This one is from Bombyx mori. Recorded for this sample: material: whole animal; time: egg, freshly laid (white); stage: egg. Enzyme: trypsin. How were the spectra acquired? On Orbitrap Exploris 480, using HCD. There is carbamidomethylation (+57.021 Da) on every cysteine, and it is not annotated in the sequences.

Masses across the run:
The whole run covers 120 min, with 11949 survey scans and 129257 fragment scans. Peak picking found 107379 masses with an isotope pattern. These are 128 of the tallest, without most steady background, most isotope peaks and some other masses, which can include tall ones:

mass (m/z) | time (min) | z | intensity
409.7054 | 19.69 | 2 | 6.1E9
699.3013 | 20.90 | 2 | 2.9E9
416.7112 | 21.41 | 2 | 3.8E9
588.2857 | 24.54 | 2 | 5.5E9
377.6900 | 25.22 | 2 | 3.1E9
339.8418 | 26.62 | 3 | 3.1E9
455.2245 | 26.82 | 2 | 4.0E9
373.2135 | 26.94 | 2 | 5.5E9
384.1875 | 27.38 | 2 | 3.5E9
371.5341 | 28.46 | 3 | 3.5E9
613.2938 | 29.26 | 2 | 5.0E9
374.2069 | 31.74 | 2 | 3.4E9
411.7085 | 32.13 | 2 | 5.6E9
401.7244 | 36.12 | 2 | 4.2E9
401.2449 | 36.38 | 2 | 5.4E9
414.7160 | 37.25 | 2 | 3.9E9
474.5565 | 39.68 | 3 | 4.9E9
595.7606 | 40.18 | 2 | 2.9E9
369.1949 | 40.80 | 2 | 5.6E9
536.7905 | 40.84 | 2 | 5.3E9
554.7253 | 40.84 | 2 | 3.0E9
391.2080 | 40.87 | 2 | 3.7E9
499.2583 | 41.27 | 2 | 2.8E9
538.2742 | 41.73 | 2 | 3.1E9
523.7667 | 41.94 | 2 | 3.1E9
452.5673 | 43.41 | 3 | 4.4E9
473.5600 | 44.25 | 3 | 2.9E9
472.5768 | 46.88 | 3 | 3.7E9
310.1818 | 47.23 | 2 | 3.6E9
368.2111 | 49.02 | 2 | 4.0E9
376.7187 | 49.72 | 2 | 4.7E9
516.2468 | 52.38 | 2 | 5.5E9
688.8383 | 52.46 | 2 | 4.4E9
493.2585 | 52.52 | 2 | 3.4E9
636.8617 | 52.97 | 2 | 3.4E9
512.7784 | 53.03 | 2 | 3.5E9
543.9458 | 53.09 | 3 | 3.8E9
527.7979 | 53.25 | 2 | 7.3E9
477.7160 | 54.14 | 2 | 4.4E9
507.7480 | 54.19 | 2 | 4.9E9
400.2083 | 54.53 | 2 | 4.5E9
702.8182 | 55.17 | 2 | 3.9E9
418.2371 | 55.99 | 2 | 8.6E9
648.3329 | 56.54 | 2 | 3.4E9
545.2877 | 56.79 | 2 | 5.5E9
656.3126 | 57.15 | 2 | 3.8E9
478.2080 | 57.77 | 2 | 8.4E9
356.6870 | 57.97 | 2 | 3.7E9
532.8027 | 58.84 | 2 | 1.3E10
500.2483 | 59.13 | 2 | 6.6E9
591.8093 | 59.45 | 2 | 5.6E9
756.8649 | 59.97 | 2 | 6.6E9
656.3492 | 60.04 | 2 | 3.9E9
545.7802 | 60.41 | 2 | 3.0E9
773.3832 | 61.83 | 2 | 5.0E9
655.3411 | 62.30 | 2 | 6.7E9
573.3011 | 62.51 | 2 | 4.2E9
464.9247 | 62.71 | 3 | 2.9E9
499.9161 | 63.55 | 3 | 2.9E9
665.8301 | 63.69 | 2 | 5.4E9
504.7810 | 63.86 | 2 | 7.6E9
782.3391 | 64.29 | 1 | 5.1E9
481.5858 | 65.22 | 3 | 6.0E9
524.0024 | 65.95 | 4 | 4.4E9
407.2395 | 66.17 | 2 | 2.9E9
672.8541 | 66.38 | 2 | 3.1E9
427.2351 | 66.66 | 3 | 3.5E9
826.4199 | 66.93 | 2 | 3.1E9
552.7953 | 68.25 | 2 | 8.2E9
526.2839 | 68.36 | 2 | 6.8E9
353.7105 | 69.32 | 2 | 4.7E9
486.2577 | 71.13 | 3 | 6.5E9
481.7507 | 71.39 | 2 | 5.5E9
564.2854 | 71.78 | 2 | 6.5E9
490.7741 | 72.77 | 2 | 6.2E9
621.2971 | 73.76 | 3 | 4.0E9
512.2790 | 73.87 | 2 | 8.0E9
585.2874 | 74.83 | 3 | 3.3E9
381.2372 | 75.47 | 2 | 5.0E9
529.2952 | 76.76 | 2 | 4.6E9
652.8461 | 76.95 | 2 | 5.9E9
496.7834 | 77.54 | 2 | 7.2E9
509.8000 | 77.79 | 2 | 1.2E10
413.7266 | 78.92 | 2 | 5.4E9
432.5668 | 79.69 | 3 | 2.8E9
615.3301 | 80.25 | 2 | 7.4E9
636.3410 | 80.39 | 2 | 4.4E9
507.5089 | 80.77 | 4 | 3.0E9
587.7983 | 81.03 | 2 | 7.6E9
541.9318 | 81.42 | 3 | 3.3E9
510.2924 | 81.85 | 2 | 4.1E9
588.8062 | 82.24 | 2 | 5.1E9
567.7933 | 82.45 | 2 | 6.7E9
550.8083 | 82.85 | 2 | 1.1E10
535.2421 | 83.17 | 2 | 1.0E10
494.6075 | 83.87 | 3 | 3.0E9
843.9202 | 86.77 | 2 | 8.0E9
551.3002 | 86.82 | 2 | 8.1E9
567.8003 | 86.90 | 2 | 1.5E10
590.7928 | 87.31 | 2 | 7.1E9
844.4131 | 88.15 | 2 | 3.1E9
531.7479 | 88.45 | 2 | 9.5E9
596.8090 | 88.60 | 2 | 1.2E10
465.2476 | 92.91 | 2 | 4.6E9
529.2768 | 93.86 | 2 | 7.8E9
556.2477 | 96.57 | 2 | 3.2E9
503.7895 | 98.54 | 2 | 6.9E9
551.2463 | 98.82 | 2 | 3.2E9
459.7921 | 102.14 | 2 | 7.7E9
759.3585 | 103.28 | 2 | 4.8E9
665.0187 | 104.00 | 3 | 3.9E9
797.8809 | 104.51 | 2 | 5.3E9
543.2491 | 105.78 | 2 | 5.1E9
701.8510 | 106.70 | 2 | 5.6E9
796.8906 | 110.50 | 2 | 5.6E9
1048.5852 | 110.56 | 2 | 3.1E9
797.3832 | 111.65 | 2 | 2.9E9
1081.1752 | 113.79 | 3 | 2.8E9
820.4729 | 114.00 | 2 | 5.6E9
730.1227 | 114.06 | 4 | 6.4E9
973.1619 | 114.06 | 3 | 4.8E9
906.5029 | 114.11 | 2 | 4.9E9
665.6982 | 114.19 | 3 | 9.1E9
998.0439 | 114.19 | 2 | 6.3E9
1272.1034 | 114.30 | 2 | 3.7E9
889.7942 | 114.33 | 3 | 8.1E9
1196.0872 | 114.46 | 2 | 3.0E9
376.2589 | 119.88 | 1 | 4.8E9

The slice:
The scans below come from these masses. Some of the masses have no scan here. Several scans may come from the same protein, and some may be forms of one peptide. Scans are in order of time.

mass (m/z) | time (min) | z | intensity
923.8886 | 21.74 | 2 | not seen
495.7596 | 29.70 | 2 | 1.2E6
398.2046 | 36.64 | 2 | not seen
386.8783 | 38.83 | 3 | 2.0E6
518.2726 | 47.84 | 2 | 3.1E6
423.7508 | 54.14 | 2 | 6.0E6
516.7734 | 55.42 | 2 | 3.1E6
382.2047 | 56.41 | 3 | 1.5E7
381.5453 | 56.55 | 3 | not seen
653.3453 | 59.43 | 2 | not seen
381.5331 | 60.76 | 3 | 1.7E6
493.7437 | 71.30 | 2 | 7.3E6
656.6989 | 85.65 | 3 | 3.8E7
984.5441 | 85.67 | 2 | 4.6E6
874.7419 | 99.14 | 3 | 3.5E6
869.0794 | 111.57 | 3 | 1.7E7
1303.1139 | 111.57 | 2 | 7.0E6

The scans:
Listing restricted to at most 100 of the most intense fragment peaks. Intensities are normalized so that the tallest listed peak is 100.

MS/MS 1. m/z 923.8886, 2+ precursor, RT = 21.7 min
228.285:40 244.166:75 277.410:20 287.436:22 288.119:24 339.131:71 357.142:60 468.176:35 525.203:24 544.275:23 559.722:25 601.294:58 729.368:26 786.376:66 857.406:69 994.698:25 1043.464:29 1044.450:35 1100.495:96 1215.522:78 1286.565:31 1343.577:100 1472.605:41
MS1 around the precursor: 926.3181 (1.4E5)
Top hit: EGSTEGADGGEAGQGGNEPK (confidence 0.99)
Protein: Serine incorporator (733066, A0A8R2QXJ1)
Identified fragments: y2 at 244.166, internal-TEG at 288.119, b4-18 at 357.142, y5 at 544.275, y6 at 601.294, y8 at 786.376, y9 at 857.406, y11 at 1043.464, y12 at 1100.495, y13 at 1215.522, y14 at 1286.565, y15 at 1343.577, y16 at 1472.605

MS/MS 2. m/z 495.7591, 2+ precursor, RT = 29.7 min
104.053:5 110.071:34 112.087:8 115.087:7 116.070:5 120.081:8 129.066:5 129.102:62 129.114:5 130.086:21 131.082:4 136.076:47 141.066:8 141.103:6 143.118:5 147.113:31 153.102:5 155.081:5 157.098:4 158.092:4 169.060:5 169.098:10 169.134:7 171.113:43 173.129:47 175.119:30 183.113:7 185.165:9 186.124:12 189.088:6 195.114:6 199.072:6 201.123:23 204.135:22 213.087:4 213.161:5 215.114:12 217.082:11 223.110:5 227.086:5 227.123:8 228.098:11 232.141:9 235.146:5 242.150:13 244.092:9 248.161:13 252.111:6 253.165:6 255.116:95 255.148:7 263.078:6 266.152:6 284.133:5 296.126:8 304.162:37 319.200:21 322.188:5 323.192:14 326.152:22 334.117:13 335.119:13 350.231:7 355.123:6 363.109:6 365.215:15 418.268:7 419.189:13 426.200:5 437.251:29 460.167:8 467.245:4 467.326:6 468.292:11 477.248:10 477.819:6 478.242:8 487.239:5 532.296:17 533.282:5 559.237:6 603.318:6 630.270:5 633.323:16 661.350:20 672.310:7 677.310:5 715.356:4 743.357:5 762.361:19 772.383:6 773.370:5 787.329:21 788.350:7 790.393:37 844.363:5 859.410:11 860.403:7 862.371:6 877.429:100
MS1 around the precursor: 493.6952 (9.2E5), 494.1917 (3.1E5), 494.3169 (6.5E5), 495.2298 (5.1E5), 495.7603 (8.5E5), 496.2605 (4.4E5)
Top hit: ISEENVATK (confidence 0.99)
Protein: Ataxin-10 (A0A8R2ANW1)
Identified fragments: y1-18 at 129.102, y1-17 at 130.086, y1 at 147.113, a2 at 173.129, b2-18 at 183.113, b2 at 201.123, y2 at 248.161, y3 at 319.200, y4 at 418.268, internal-SEEN at 460.167, parent-17(2+) at 487.239, y6 at 661.350, b6 at 672.310, b7 at 743.357, y7-18 at 772.383, y7-17 at 773.370, y7 at 790.393, y8-18 at 859.410, y8-17 at 860.403, y8 at 877.429

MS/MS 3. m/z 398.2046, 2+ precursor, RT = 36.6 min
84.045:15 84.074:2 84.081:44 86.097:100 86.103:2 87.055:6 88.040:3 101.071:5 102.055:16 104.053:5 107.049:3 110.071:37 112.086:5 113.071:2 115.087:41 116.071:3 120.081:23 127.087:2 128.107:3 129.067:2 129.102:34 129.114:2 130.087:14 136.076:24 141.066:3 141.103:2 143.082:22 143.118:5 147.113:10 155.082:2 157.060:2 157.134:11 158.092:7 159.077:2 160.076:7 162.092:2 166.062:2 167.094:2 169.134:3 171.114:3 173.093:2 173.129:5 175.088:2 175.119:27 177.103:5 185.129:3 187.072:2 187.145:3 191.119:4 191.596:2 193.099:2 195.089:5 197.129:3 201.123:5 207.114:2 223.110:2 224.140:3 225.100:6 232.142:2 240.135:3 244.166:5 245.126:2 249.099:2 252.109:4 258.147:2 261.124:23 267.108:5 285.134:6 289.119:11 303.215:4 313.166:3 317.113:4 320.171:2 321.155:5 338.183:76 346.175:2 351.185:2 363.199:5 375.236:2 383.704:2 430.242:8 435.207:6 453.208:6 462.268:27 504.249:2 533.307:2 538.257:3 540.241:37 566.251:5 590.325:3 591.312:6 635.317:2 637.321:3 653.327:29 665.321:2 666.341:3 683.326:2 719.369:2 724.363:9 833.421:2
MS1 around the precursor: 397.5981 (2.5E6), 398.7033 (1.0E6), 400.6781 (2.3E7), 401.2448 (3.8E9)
Top hit: AALSDYR (confidence 0.99)
Protein: Iron-sulfur cluster assembly enzyme ISCU (A0A8R1WKX3)
Identified fragments: imm. L/I at 86.097, imm. D at 88.040, imm. R-17 at 112.086, a2 at 115.087, imm. R at 129.114, imm. Y at 136.076, b2 at 143.082, internal-AL-28 at 157.134, y1-17 at 158.092, internal-LS-28 at 173.129, y1 at 175.119, internal-AL at 185.129, internal-LS at 201.123, y2-18 at 320.171, y2-17 at 321.155, y2 at 338.183, y3 at 453.208, y4 at 540.241, y5-18 at 635.317, y5 at 653.327, y6 at 724.363

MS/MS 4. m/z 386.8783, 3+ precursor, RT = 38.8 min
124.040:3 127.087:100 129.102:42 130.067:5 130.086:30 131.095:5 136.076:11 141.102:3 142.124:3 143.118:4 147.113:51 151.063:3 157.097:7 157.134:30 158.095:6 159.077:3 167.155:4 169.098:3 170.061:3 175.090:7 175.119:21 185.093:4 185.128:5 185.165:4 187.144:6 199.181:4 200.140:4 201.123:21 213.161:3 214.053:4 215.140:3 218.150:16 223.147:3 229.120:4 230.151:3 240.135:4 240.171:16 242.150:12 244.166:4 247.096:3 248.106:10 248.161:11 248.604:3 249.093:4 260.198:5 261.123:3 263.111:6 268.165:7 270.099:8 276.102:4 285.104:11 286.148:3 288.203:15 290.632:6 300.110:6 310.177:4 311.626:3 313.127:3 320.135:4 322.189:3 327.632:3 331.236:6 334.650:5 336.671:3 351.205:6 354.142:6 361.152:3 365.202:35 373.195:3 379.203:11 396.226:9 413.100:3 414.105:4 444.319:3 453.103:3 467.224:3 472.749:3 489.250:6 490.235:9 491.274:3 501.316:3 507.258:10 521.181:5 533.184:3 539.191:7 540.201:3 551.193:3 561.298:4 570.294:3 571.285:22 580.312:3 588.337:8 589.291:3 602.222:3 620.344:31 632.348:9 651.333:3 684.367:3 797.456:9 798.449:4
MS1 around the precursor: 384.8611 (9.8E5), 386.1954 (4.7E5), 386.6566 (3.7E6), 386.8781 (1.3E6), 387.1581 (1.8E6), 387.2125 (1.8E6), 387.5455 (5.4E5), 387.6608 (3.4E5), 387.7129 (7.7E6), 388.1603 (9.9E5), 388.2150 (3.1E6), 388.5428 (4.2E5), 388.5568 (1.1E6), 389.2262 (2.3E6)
Top hit: ITM[Oxidation]SEHILAK (confidence 0.99)
Protein: Serine incorporator (733066, A0A8R2QXJ1)
Identified fragments: y1-18 at 129.102, y1-17 at 130.086, y1 at 147.113, a2 at 187.144, y2-18 at 200.140, y2-17 at 201.123, b2 at 215.140, y2 at 218.150, y3 at 331.236, y4 at 444.319, y8(2+) at 472.749, y7 at 797.456

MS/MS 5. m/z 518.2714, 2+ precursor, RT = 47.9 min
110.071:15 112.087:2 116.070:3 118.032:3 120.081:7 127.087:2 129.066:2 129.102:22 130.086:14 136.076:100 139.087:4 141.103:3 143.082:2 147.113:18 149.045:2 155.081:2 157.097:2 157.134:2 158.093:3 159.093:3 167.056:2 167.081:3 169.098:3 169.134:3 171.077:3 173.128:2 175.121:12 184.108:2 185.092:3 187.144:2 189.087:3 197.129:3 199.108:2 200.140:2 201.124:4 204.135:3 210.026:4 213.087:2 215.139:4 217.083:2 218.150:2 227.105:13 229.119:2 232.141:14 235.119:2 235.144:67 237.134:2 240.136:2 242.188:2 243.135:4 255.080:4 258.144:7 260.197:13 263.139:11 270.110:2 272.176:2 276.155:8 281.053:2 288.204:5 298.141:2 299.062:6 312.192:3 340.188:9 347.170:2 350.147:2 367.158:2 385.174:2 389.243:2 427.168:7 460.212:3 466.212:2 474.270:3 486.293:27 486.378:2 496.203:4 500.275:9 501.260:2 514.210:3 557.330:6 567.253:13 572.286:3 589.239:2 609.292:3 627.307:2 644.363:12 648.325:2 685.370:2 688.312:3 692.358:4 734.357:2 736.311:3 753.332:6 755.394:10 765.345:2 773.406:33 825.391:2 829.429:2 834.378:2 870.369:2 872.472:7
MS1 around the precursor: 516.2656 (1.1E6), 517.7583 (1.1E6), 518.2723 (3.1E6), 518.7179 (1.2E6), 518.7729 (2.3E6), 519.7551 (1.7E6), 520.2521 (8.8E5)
Top hit: YVESAPEIK (confidence 0.99)
Protein: Ataxin-10 (A0A8R2ANW1)
Identified fragments: y1-18 at 129.102, y1-17 at 130.086, imm. Y at 136.076, internal-AP-28 at 141.103, y1 at 147.113, internal-AP at 169.098, internal-ES-28 at 189.087, internal-PE-28 at 199.108, internal-VE-28 at 201.124, internal-EI-28 at 215.139, internal-ES at 217.083, internal-PE at 227.105, internal-VE at 229.119, a2 at 235.144, y2-18 at 242.188, internal-EI at 243.135, y2 at 260.197, b2 at 263.139, internal-APE at 298.141, internal-PEI at 340.188, internal-ESAP at 385.174, y3 at 389.243, y4 at 486.293, y5 at 557.330, y6 at 644.363, y7-18 at 755.394, y7 at 773.406, y8 at 872.472

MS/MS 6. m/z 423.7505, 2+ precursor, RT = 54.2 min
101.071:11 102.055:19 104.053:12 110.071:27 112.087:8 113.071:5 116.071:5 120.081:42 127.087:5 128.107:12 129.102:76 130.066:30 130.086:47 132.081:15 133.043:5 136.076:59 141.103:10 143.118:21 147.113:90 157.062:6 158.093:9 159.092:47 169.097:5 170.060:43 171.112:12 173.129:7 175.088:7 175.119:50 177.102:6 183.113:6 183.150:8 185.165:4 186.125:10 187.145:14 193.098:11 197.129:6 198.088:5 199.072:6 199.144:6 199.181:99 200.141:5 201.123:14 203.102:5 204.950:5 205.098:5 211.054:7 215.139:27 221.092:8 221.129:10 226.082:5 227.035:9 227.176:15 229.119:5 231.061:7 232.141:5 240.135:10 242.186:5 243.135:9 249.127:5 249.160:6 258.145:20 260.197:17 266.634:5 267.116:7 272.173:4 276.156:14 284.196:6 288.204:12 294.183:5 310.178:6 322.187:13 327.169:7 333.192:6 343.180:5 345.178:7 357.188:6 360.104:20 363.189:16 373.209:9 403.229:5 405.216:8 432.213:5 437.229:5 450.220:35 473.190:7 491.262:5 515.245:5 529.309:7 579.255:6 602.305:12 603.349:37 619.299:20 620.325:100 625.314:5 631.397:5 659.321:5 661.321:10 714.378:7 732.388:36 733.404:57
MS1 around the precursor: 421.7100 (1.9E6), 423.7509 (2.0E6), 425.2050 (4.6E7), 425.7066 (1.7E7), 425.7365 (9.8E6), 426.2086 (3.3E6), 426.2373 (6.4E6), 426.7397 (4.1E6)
Top hit: ILGISSEK (confidence 0.99)
Protein: Ataxin-10 (A0A8R2ANW1)
Identified fragments: imm. E at 102.055, y1-18 at 129.102, y1-17 at 130.086, y1 at 147.113, a2 at 199.181, b2 at 227.176, y2-18 at 258.145, y2 at 276.156, b3 at 284.196, y3-18 at 345.178, y3 at 363.189, y4-18 at 432.213, y4 at 450.220, y6 at 620.325, y7 at 733.404

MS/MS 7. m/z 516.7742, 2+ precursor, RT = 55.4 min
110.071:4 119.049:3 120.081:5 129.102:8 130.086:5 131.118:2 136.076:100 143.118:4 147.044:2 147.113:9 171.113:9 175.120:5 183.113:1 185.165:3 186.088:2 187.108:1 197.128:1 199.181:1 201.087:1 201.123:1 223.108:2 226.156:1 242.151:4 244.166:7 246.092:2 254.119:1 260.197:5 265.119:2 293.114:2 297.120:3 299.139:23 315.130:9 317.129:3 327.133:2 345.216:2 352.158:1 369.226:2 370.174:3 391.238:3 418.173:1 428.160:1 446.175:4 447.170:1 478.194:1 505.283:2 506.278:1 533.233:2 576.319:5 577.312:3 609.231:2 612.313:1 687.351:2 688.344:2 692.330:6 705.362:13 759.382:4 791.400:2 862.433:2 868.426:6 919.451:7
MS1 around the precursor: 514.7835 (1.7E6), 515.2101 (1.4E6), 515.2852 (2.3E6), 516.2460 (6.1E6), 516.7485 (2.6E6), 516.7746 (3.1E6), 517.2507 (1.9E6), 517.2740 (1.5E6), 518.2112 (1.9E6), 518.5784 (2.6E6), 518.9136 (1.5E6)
Top hit: LGAVDMTTPK (confidence 0.99)
Protein: Ataxin-10 (A0A8R2ANW1)
Identified fragments: y1-18 at 129.102, y1-17 at 130.086, a2 at 143.118, y1 at 147.113, b2 at 171.113, y2-18 at 226.156, b3 at 242.151, y2 at 244.166, y3 at 345.216, b7 at 688.344, y6 at 692.330, y7 at 791.400, y8 at 862.433, b9-18 at 868.426, y9 at 919.451
Probable second peptide in the scan: YYEANMIK (2+), giving y2 at 260.197, b2 at 327.133, y3 at 391.238, y4 at 505.283, y5 at 576.319, y6 at 705.362

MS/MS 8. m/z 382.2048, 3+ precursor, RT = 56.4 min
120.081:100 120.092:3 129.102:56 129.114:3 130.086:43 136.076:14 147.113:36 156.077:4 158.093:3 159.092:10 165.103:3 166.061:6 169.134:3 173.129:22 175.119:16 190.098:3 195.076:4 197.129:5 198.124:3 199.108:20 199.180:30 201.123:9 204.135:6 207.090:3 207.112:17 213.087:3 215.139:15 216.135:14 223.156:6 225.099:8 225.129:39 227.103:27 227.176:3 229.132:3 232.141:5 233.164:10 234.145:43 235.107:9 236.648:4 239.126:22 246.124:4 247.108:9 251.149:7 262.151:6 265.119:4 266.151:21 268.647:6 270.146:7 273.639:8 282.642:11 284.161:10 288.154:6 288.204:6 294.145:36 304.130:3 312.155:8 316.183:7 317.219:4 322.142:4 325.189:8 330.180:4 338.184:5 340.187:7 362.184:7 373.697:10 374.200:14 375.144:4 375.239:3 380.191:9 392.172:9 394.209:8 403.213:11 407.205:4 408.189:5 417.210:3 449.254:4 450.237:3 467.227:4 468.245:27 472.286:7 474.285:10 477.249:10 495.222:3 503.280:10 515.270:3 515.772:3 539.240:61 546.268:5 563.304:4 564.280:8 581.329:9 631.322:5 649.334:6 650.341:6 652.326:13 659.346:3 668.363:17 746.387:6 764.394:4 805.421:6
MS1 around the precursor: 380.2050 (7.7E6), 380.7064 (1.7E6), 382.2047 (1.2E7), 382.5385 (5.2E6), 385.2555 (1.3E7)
Top hit: no confident match

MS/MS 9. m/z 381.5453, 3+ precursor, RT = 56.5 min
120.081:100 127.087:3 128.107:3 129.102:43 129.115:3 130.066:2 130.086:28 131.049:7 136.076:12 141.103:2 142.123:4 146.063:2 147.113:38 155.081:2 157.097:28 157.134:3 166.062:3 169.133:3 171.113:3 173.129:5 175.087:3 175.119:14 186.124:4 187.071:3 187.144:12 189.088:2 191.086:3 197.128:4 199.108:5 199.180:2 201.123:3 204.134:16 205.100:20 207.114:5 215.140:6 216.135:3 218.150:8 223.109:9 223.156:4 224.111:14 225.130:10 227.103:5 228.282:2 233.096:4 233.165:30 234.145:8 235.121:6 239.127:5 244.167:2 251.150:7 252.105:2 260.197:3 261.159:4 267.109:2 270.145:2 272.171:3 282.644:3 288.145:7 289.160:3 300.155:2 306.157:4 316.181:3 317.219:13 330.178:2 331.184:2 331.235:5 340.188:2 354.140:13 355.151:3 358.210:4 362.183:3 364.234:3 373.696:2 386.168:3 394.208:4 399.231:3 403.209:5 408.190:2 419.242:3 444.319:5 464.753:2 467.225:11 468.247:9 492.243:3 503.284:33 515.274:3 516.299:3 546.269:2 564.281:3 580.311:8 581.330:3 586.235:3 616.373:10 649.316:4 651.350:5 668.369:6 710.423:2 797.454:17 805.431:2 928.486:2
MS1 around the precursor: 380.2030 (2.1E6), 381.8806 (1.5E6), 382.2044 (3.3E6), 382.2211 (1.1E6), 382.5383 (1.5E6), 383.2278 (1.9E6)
Compared with scan 4, the neutral mass is about 16.00 Da lighter. Shared peaks include that scan's b2, y1, y2, y3, y4 and y7. Moved by the same mass, divided by the ion's charge: scan 4's y8(2+) to 464.753.
Top hit: ITMSEHILAK (confidence 0.99)
Protein: Serine incorporator (733066, A0A8R2QXJ1)
Identified fragments: y1-18 at 129.102, y1-17 at 130.086, y1 at 147.113, a2 at 187.144, b2-18 at 197.128, y2-17 at 201.123, b2 at 215.140, y2 at 218.150, y3 at 331.235, y7(2+) at 399.231, y4 at 444.319, y8(2+) at 464.753, y9(2+) at 515.274, y6 at 710.423, y7 at 797.454, y8 at 928.486

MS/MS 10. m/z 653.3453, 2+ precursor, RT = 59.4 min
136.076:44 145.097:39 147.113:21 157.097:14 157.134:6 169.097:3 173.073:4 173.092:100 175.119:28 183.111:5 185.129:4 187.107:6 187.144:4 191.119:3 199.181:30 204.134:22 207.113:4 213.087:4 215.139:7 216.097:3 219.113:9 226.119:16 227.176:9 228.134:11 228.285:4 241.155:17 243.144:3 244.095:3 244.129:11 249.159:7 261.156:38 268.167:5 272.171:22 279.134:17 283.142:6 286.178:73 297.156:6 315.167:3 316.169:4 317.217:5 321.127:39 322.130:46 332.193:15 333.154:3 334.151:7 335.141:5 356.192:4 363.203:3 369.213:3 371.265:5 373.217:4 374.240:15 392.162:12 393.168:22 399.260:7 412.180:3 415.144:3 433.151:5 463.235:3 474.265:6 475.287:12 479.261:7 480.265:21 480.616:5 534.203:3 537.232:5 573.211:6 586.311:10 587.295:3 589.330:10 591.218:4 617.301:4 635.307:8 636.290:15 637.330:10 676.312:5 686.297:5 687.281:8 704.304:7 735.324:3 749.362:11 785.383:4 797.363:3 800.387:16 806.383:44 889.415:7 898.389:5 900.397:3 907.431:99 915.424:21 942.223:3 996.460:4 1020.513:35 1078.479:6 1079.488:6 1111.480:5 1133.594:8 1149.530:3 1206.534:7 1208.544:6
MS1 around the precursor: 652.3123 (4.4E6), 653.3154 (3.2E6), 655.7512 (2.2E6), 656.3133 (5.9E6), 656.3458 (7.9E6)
Top hit: TALITGCNTGIGK (confidence 0.99)
Protein: Restnol dehydrogenase (A0A8R2DNS9)
Identified fragments: a2 at 145.097, y1 at 147.113, internal-AL-28 at 157.134, b2 at 173.092, internal-AL at 185.129, y2-17 at 187.107, internal-IT-28 at 187.144, internal-LI-28 at 199.181, y2 at 204.134, internal-IT at 215.139, internal-NT at 216.097, internal-LI at 227.176, internal-GIG at 228.134, b3-18 at 268.167, b3 at 286.178, y3 at 317.217, a4 at 371.265, y4 at 374.240, b4 at 399.260, internal-TGCN at 433.151, y5 at 475.287, y6 at 589.330, y7 at 749.362, y8 at 806.383, y9-18 at 889.415, y9 at 907.431, b9-17 at 915.424, y10 at 1020.513, y11 at 1133.594

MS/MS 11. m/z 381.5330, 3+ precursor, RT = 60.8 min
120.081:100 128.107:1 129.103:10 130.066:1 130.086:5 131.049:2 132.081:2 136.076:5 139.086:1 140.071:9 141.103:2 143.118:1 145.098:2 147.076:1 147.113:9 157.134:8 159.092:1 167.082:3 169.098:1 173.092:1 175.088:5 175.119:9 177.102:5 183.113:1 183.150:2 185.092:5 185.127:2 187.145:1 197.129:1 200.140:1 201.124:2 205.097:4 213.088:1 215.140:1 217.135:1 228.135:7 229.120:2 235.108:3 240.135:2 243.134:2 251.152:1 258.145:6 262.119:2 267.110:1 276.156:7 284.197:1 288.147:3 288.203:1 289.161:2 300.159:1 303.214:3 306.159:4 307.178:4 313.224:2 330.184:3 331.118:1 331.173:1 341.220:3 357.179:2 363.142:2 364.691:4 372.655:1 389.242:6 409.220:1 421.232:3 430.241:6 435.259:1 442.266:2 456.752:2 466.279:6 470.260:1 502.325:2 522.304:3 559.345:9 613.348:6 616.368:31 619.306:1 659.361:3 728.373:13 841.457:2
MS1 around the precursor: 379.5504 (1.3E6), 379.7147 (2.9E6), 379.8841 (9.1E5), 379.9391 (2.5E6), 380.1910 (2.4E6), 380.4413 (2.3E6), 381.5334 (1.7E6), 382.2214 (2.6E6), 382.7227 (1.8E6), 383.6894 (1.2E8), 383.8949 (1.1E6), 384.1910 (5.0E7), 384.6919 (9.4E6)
Top hit: ETALDFYKR (confidence 0.99)
Protein: Restnol dehydrogenase (A0A8R2DNS9)
Identified fragments: imm. F at 120.081, imm. Y at 136.076, internal-TA-28 at 145.098, internal-AL-28 at 157.134, internal-TA at 173.092, y1 at 175.119, internal-AL at 185.127, internal-LD-28 at 201.124, b2-18 at 213.088, internal-LD at 229.120, y2 at 303.214, y4(2+) at 307.178, y5(2+) at 364.691, y6(2+) at 421.232, y7(2+) at 456.752, y3 at 466.279, y4 at 613.348, y5 at 728.373, y6 at 841.457
Probable second peptide in the scan: FGGLLEK (2+), giving y1 at 147.113, b2 at 205.097, b3 at 262.119, y2 at 276.156, y3 at 389.242, y4 at 502.325, y5 at 559.345, y6 at 616.368

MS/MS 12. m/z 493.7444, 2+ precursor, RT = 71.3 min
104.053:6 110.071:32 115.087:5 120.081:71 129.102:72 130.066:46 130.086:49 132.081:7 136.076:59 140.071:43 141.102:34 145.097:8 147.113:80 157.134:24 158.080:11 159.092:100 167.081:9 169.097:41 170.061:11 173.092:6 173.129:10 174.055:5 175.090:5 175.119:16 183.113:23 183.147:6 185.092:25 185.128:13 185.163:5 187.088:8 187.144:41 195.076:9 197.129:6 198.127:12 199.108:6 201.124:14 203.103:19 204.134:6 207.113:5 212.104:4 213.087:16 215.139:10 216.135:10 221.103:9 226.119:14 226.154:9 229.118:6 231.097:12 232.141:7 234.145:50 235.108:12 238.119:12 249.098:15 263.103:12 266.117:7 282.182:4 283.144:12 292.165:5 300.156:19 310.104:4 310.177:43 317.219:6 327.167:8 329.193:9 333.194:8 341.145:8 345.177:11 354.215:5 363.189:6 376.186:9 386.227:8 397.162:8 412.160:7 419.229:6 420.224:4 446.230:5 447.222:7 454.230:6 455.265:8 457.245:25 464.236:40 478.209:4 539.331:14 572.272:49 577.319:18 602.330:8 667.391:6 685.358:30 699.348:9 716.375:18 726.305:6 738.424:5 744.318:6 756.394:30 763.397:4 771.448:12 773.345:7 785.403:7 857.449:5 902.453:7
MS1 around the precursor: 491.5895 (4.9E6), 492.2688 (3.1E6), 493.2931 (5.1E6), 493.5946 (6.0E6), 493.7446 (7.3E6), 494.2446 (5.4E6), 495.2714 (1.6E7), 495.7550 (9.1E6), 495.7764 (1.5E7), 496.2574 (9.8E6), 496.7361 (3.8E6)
Against scan 11, this peptide measures about 156.10 Da lighter. Moved by the same mass: scan 11's y2 to 147.113 (y1 here), y3 to 310.177 (y2 here), y4 to 457.245 (y3 here), y5 to 572.272 (y4 here), y6 to 685.358 (y5 here).
Top hit: ETALDFYK (confidence 0.99)
Protein: Restnol dehydrogenase (A0A8R2DNS9)
Identified fragments: imm. F at 120.081, y1-18 at 129.102, y1-17 at 130.086, imm. Y at 136.076, y1 at 147.113, a2 at 203.103, b2-18 at 213.087, b2 at 231.097, y2-18 at 292.165, internal-ALD at 300.156, y2 at 310.177, internal-LDF at 376.186, y7-18(2+) at 420.224, internal-ALDF at 447.222, y3 at 457.245, y4 at 572.272, y5 at 685.358, y6 at 756.394, y7 at 857.449
Probable second peptide in the scan: FVKPAVPAGAPLPGR (3+), giving y1 at 175.119, y2 at 232.141, y3 at 329.193, y5 at 539.331, y7 at 667.391, y8 at 738.424

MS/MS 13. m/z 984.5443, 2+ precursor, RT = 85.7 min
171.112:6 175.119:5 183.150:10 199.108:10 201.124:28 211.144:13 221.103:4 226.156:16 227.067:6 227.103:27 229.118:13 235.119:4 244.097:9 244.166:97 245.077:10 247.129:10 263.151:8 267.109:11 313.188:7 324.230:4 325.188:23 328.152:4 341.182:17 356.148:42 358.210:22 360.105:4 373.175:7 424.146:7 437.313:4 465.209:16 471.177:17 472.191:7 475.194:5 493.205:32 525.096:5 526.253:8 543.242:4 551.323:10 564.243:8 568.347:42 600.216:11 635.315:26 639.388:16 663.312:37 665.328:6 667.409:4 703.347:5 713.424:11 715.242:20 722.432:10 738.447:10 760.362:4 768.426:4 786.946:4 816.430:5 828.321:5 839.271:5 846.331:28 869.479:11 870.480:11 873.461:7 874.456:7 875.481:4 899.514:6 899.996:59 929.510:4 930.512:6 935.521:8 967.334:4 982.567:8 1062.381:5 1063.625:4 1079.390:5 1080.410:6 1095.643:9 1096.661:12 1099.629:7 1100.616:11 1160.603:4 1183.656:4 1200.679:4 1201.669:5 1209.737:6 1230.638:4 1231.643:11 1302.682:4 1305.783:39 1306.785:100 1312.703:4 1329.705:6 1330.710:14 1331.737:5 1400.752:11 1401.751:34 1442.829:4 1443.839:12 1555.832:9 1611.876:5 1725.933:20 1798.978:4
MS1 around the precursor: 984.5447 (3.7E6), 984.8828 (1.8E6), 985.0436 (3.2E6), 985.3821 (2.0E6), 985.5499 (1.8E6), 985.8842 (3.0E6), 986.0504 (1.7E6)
Top hit: VAPEEHPILLTEAPLNPK (confidence 0.99)
Protein: Actin, muscle-type A2 (P07837)
Identified fragments: b2 at 171.112, y2-18 at 226.156, y2 at 244.166, internal-PIL at 324.230, internal-PLN at 325.188, y3-17 at 341.182, internal-PEE at 356.148, y3 at 358.210, internal-PILL at 437.313, internal-PEEH at 493.205, b5 at 526.253, y5-17 at 551.323, y5 at 568.347, a6 at 635.315, y6 at 639.388, b6 at 663.312, internal-PILLTE at 667.409, internal-PEEHPI at 703.347, b7 at 760.362, y7 at 768.426, y8 at 869.479, y8 13C at 870.480, b8 at 873.461, b8 13C at 874.456, y9 at 982.567, y10 at 1095.643, b10 at 1099.629, b11 at 1200.679, y12 at 1305.783, b12 at 1329.705, b13 at 1400.752, y13 at 1442.829

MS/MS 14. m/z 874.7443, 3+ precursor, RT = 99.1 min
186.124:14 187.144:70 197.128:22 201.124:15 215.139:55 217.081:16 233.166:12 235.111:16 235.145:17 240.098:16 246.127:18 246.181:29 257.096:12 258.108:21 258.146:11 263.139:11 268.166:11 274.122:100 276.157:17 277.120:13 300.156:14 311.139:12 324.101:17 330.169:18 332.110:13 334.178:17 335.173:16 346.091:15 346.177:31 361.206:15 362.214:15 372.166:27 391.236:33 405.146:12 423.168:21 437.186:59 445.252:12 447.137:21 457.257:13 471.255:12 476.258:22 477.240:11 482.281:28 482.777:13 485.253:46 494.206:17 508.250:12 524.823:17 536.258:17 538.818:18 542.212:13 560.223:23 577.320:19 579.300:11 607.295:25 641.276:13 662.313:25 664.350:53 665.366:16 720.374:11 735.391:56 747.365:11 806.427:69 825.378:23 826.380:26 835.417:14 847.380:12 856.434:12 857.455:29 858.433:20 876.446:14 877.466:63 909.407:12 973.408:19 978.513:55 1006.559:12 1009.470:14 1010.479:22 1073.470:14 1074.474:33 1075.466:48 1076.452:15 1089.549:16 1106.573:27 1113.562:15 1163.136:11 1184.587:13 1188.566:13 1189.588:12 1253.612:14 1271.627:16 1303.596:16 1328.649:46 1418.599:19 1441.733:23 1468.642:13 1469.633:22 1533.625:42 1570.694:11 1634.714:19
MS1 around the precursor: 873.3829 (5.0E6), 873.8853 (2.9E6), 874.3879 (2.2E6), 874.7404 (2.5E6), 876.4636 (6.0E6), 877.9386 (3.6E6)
Top hit: LCYVALDFEQEM[Oxidation]QTAAASTSLEK picked at isotope +1 (confidence 0.99)
Protein: Actin, muscle-type A2 (P07837)
Identified fragments: a2 at 246.127, y2-18 at 258.146, b2 at 274.122, y2 at 276.157, internal-ALD at 300.156, internal-SLE at 330.169, internal-YVA at 334.178, internal-QEM[Oxidation] at 405.146, b3 at 437.186, internal-CYVA at 494.206, b4 at 536.258, y5 at 577.320, a5 at 579.300, b5 at 607.295, y6 at 664.350, b6 at 720.374, y7 at 735.391, y8 at 806.427, y9 at 877.466, y10 at 978.513, y11-17 at 1089.549, y11 at 1106.573, y12 at 1253.612

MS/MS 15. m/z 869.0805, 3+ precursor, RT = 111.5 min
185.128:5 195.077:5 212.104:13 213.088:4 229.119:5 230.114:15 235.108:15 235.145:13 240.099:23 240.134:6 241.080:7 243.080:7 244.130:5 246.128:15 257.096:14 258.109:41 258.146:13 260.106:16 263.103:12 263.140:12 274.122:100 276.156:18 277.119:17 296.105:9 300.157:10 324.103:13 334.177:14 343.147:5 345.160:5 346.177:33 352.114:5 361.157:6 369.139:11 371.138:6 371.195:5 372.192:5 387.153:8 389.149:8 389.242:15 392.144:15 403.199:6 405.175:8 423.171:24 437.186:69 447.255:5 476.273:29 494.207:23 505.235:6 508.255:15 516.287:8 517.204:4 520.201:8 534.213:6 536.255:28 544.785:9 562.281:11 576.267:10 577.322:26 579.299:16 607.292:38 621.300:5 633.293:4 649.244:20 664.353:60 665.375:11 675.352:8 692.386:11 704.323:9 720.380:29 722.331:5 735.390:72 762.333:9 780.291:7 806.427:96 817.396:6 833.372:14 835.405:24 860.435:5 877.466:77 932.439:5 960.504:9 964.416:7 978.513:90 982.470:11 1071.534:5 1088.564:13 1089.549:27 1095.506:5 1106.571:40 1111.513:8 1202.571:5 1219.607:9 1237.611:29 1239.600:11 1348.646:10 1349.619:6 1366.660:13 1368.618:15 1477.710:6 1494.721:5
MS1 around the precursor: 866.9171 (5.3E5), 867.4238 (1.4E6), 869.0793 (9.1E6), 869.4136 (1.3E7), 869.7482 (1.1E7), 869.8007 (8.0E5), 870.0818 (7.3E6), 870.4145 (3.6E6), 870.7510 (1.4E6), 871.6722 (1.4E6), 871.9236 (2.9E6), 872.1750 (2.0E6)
Top hit: LCYVALDFEQEMQTAAASTSLEK (confidence 0.99)
Protein: Actin, muscle-type A2 (P07837)
Identified fragments: internal-AL at 185.128, internal-QT-18 at 212.104, internal-LD at 229.119, internal-QT at 230.114, internal-DF-28 at 235.108, internal-YV-28 at 235.145, internal-EQ-18 at 240.099, internal-TAA at 244.130, a2 at 246.128, internal-EQ at 258.109, y2-18 at 258.146, internal-MQ at 260.106, internal-DF at 263.103, internal-YV at 263.140, b2 at 274.122, y2 at 276.156, internal-FE at 277.119, internal-CY-28 at 296.105, internal-ALD at 300.157, internal-CY at 324.103, internal-YVA at 334.177, internal-MQT-18 at 343.147, internal-MQT at 361.157, internal-EQE-18 at 369.139, internal-QEM-18 at 371.138, internal-EQE at 387.153, internal-QEM at 389.149, y3 at 389.242, internal-DFE at 392.144, internal-FEQ at 405.175, internal-CYV at 423.171, b3 at 437.186, y4 at 476.273, internal-CYVA at 494.207, internal-LDFE at 505.235, b4 at 536.255, y11-18(2+) at 544.785, y5 at 577.322, a5 at 579.299, b5 at 607.292, y6 at 664.353, a6 at 692.386, b6 at 720.380, y7 at 735.390, y8 at 806.427, b7-18 at 817.396, b7 at 835.405, y9-17 at 860.435, y9 at 877.466, y10-18 at 960.504, y10 at 978.513, b8 at 982.470, y11-18 at 1088.564, y11-17 at 1089.549, y11 at 1106.571, b9 at 1111.513, y12-18 at 1219.607, y12 at 1237.611, y13-18 at 1348.646, y13-17 at 1349.619, y13 at 1366.660, b11 at 1368.618, y14 at 1494.721

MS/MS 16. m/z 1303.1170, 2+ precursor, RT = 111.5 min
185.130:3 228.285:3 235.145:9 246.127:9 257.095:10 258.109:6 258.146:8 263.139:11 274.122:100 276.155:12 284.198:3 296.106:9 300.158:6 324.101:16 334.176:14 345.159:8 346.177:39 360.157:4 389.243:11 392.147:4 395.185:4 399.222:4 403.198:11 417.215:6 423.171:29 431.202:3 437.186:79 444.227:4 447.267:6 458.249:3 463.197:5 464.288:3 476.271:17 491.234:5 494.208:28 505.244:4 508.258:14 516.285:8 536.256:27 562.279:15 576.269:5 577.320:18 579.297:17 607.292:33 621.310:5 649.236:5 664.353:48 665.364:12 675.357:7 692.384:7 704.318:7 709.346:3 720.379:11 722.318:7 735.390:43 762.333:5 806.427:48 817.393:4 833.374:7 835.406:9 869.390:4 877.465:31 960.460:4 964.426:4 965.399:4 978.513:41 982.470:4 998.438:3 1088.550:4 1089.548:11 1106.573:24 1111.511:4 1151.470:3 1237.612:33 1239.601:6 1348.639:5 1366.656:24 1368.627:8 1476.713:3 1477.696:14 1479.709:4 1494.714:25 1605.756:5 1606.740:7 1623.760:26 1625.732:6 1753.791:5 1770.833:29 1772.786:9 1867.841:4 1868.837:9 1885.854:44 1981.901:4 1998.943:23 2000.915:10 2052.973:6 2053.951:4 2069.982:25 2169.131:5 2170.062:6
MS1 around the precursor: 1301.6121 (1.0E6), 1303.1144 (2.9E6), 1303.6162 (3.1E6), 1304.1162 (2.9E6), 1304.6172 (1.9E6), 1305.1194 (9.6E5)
The same neutral mass as scan 15, in a different charge state and at about the same time. Recurring here: that scan's y7, y8, y9, y10, y11, y12, y13 and y14.
Top hit: LCYVALDFEQEMQTAAASTSLEK (confidence 0.99)
Protein: Actin, muscle-type A2 (P07837)
Identified fragments: internal-AL at 185.130, internal-YV-28 at 235.145, a2 at 246.127, internal-EQ at 258.109, y2-18 at 258.146, internal-YV at 263.139, b2 at 274.122, y2 at 276.155, internal-VAL at 284.198, internal-CY-28 at 296.106, internal-ALD at 300.158, internal-CY at 324.101, internal-YVA at 334.176, y3 at 389.243, internal-DFE at 392.147, internal-VALD at 399.222, internal-CYV at 423.171, b3 at 437.186, y4 at 476.271, internal-CYVA at 494.208, a4 at 508.258, b4 at 536.256, y5 at 577.320, a5 at 579.297, b5 at 607.292, y6 at 664.353, a6 at 692.384, b6 at 720.379, y7 at 735.390, y8 at 806.427, b7-18 at 817.393, b7 at 835.406, y9 at 877.465, y10 at 978.513, b8 at 982.470, y11-17 at 1089.548, y11 at 1106.573, b9 at 1111.511, y12 at 1237.612, y13-18 at 1348.639, y13 at 1366.656, b11 at 1368.627, y14-18 at 1476.713, y14-17 at 1477.696, y14 at 1494.714, y15-18 at 1605.756, y15-17 at 1606.740, y15 at 1623.760, y16-17 at 1753.791, y16 at 1770.833, y17-18 at 1867.841, y17-17 at 1868.837, y17 at 1885.854, y18-17 at 1981.901, y18 at 1998.943, y19 at 2069.982

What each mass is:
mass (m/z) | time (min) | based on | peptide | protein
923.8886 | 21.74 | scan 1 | EGSTEGADGGEAGQGGNEPK | Serine incorporator (A0A8R2QXJ1)
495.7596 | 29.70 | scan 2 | ISEENVATK | Ataxin-10 (A0A8R2ANW1)
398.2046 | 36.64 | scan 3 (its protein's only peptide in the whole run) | AALSDYR | Iron-sulfur cluster assembly enzyme ISCU (A0A8R1WKX3) (rests on one peptide)
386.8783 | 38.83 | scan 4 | ITM[Oxidation]SEHILAK | Serine incorporator (A0A8R2QXJ1)
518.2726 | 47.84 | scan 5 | YVESAPEIK | Ataxin-10 (A0A8R2ANW1)
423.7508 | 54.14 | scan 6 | ILGISSEK | Ataxin-10 (A0A8R2ANW1)
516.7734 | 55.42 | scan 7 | LGAVDMTTPK | Ataxin-10 (A0A8R2ANW1)
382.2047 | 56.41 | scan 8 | unknown | -
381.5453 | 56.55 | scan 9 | ITMSEHILAK | Serine incorporator (A0A8R2QXJ1)
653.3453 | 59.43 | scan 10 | TALITGCNTGIGK | Restnol dehydrogenase (A0A8R2DNS9)
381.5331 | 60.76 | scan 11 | ETALDFYKR | Restnol dehydrogenase (A0A8R2DNS9)
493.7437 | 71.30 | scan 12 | ETALDFYK | Restnol dehydrogenase (A0A8R2DNS9)
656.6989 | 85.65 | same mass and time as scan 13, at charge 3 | VAPEEHPILLTEAPLNPK | Actin, muscle-type A2 (P07837)
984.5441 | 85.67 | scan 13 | VAPEEHPILLTEAPLNPK | Actin, muscle-type A2 (P07837)
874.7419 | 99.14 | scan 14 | LCYVALDFEQEM[Oxidation]QTAAASTSLEK picked at isotope +1 | Actin, muscle-type A2 (P07837)
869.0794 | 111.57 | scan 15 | LCYVALDFEQEMQTAAASTSLEK | Actin, muscle-type A2 (P07837)
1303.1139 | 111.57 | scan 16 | LCYVALDFEQEMQTAAASTSLEK | Actin, muscle-type A2 (P07837)

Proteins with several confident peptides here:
- Scans 1, 4 and 9: 2 peptides of Serine incorporator (733066, A0A8R2QXJ1). These scans cover residues 342-371 of its 450 residues.
- Scans 2, 5, 6 and 7: 4 peptides of Ataxin-10 (A0A8R2ANW1). These scans cover residues 437-445, 608-615, 634-642 and 658-667 of its 788 residues.
- Scans 10, 11 and 12: 3 peptides of Restnol dehydrogenase (A0A8R2DNS9). These scans cover residues 29-50 of its 332 residues.
- Scans 13, 14, 15 and 16: 2 peptides of Actin, muscle-type A2 (P07837). These scans cover residues 97-114 and 217-239 of its 376 residues.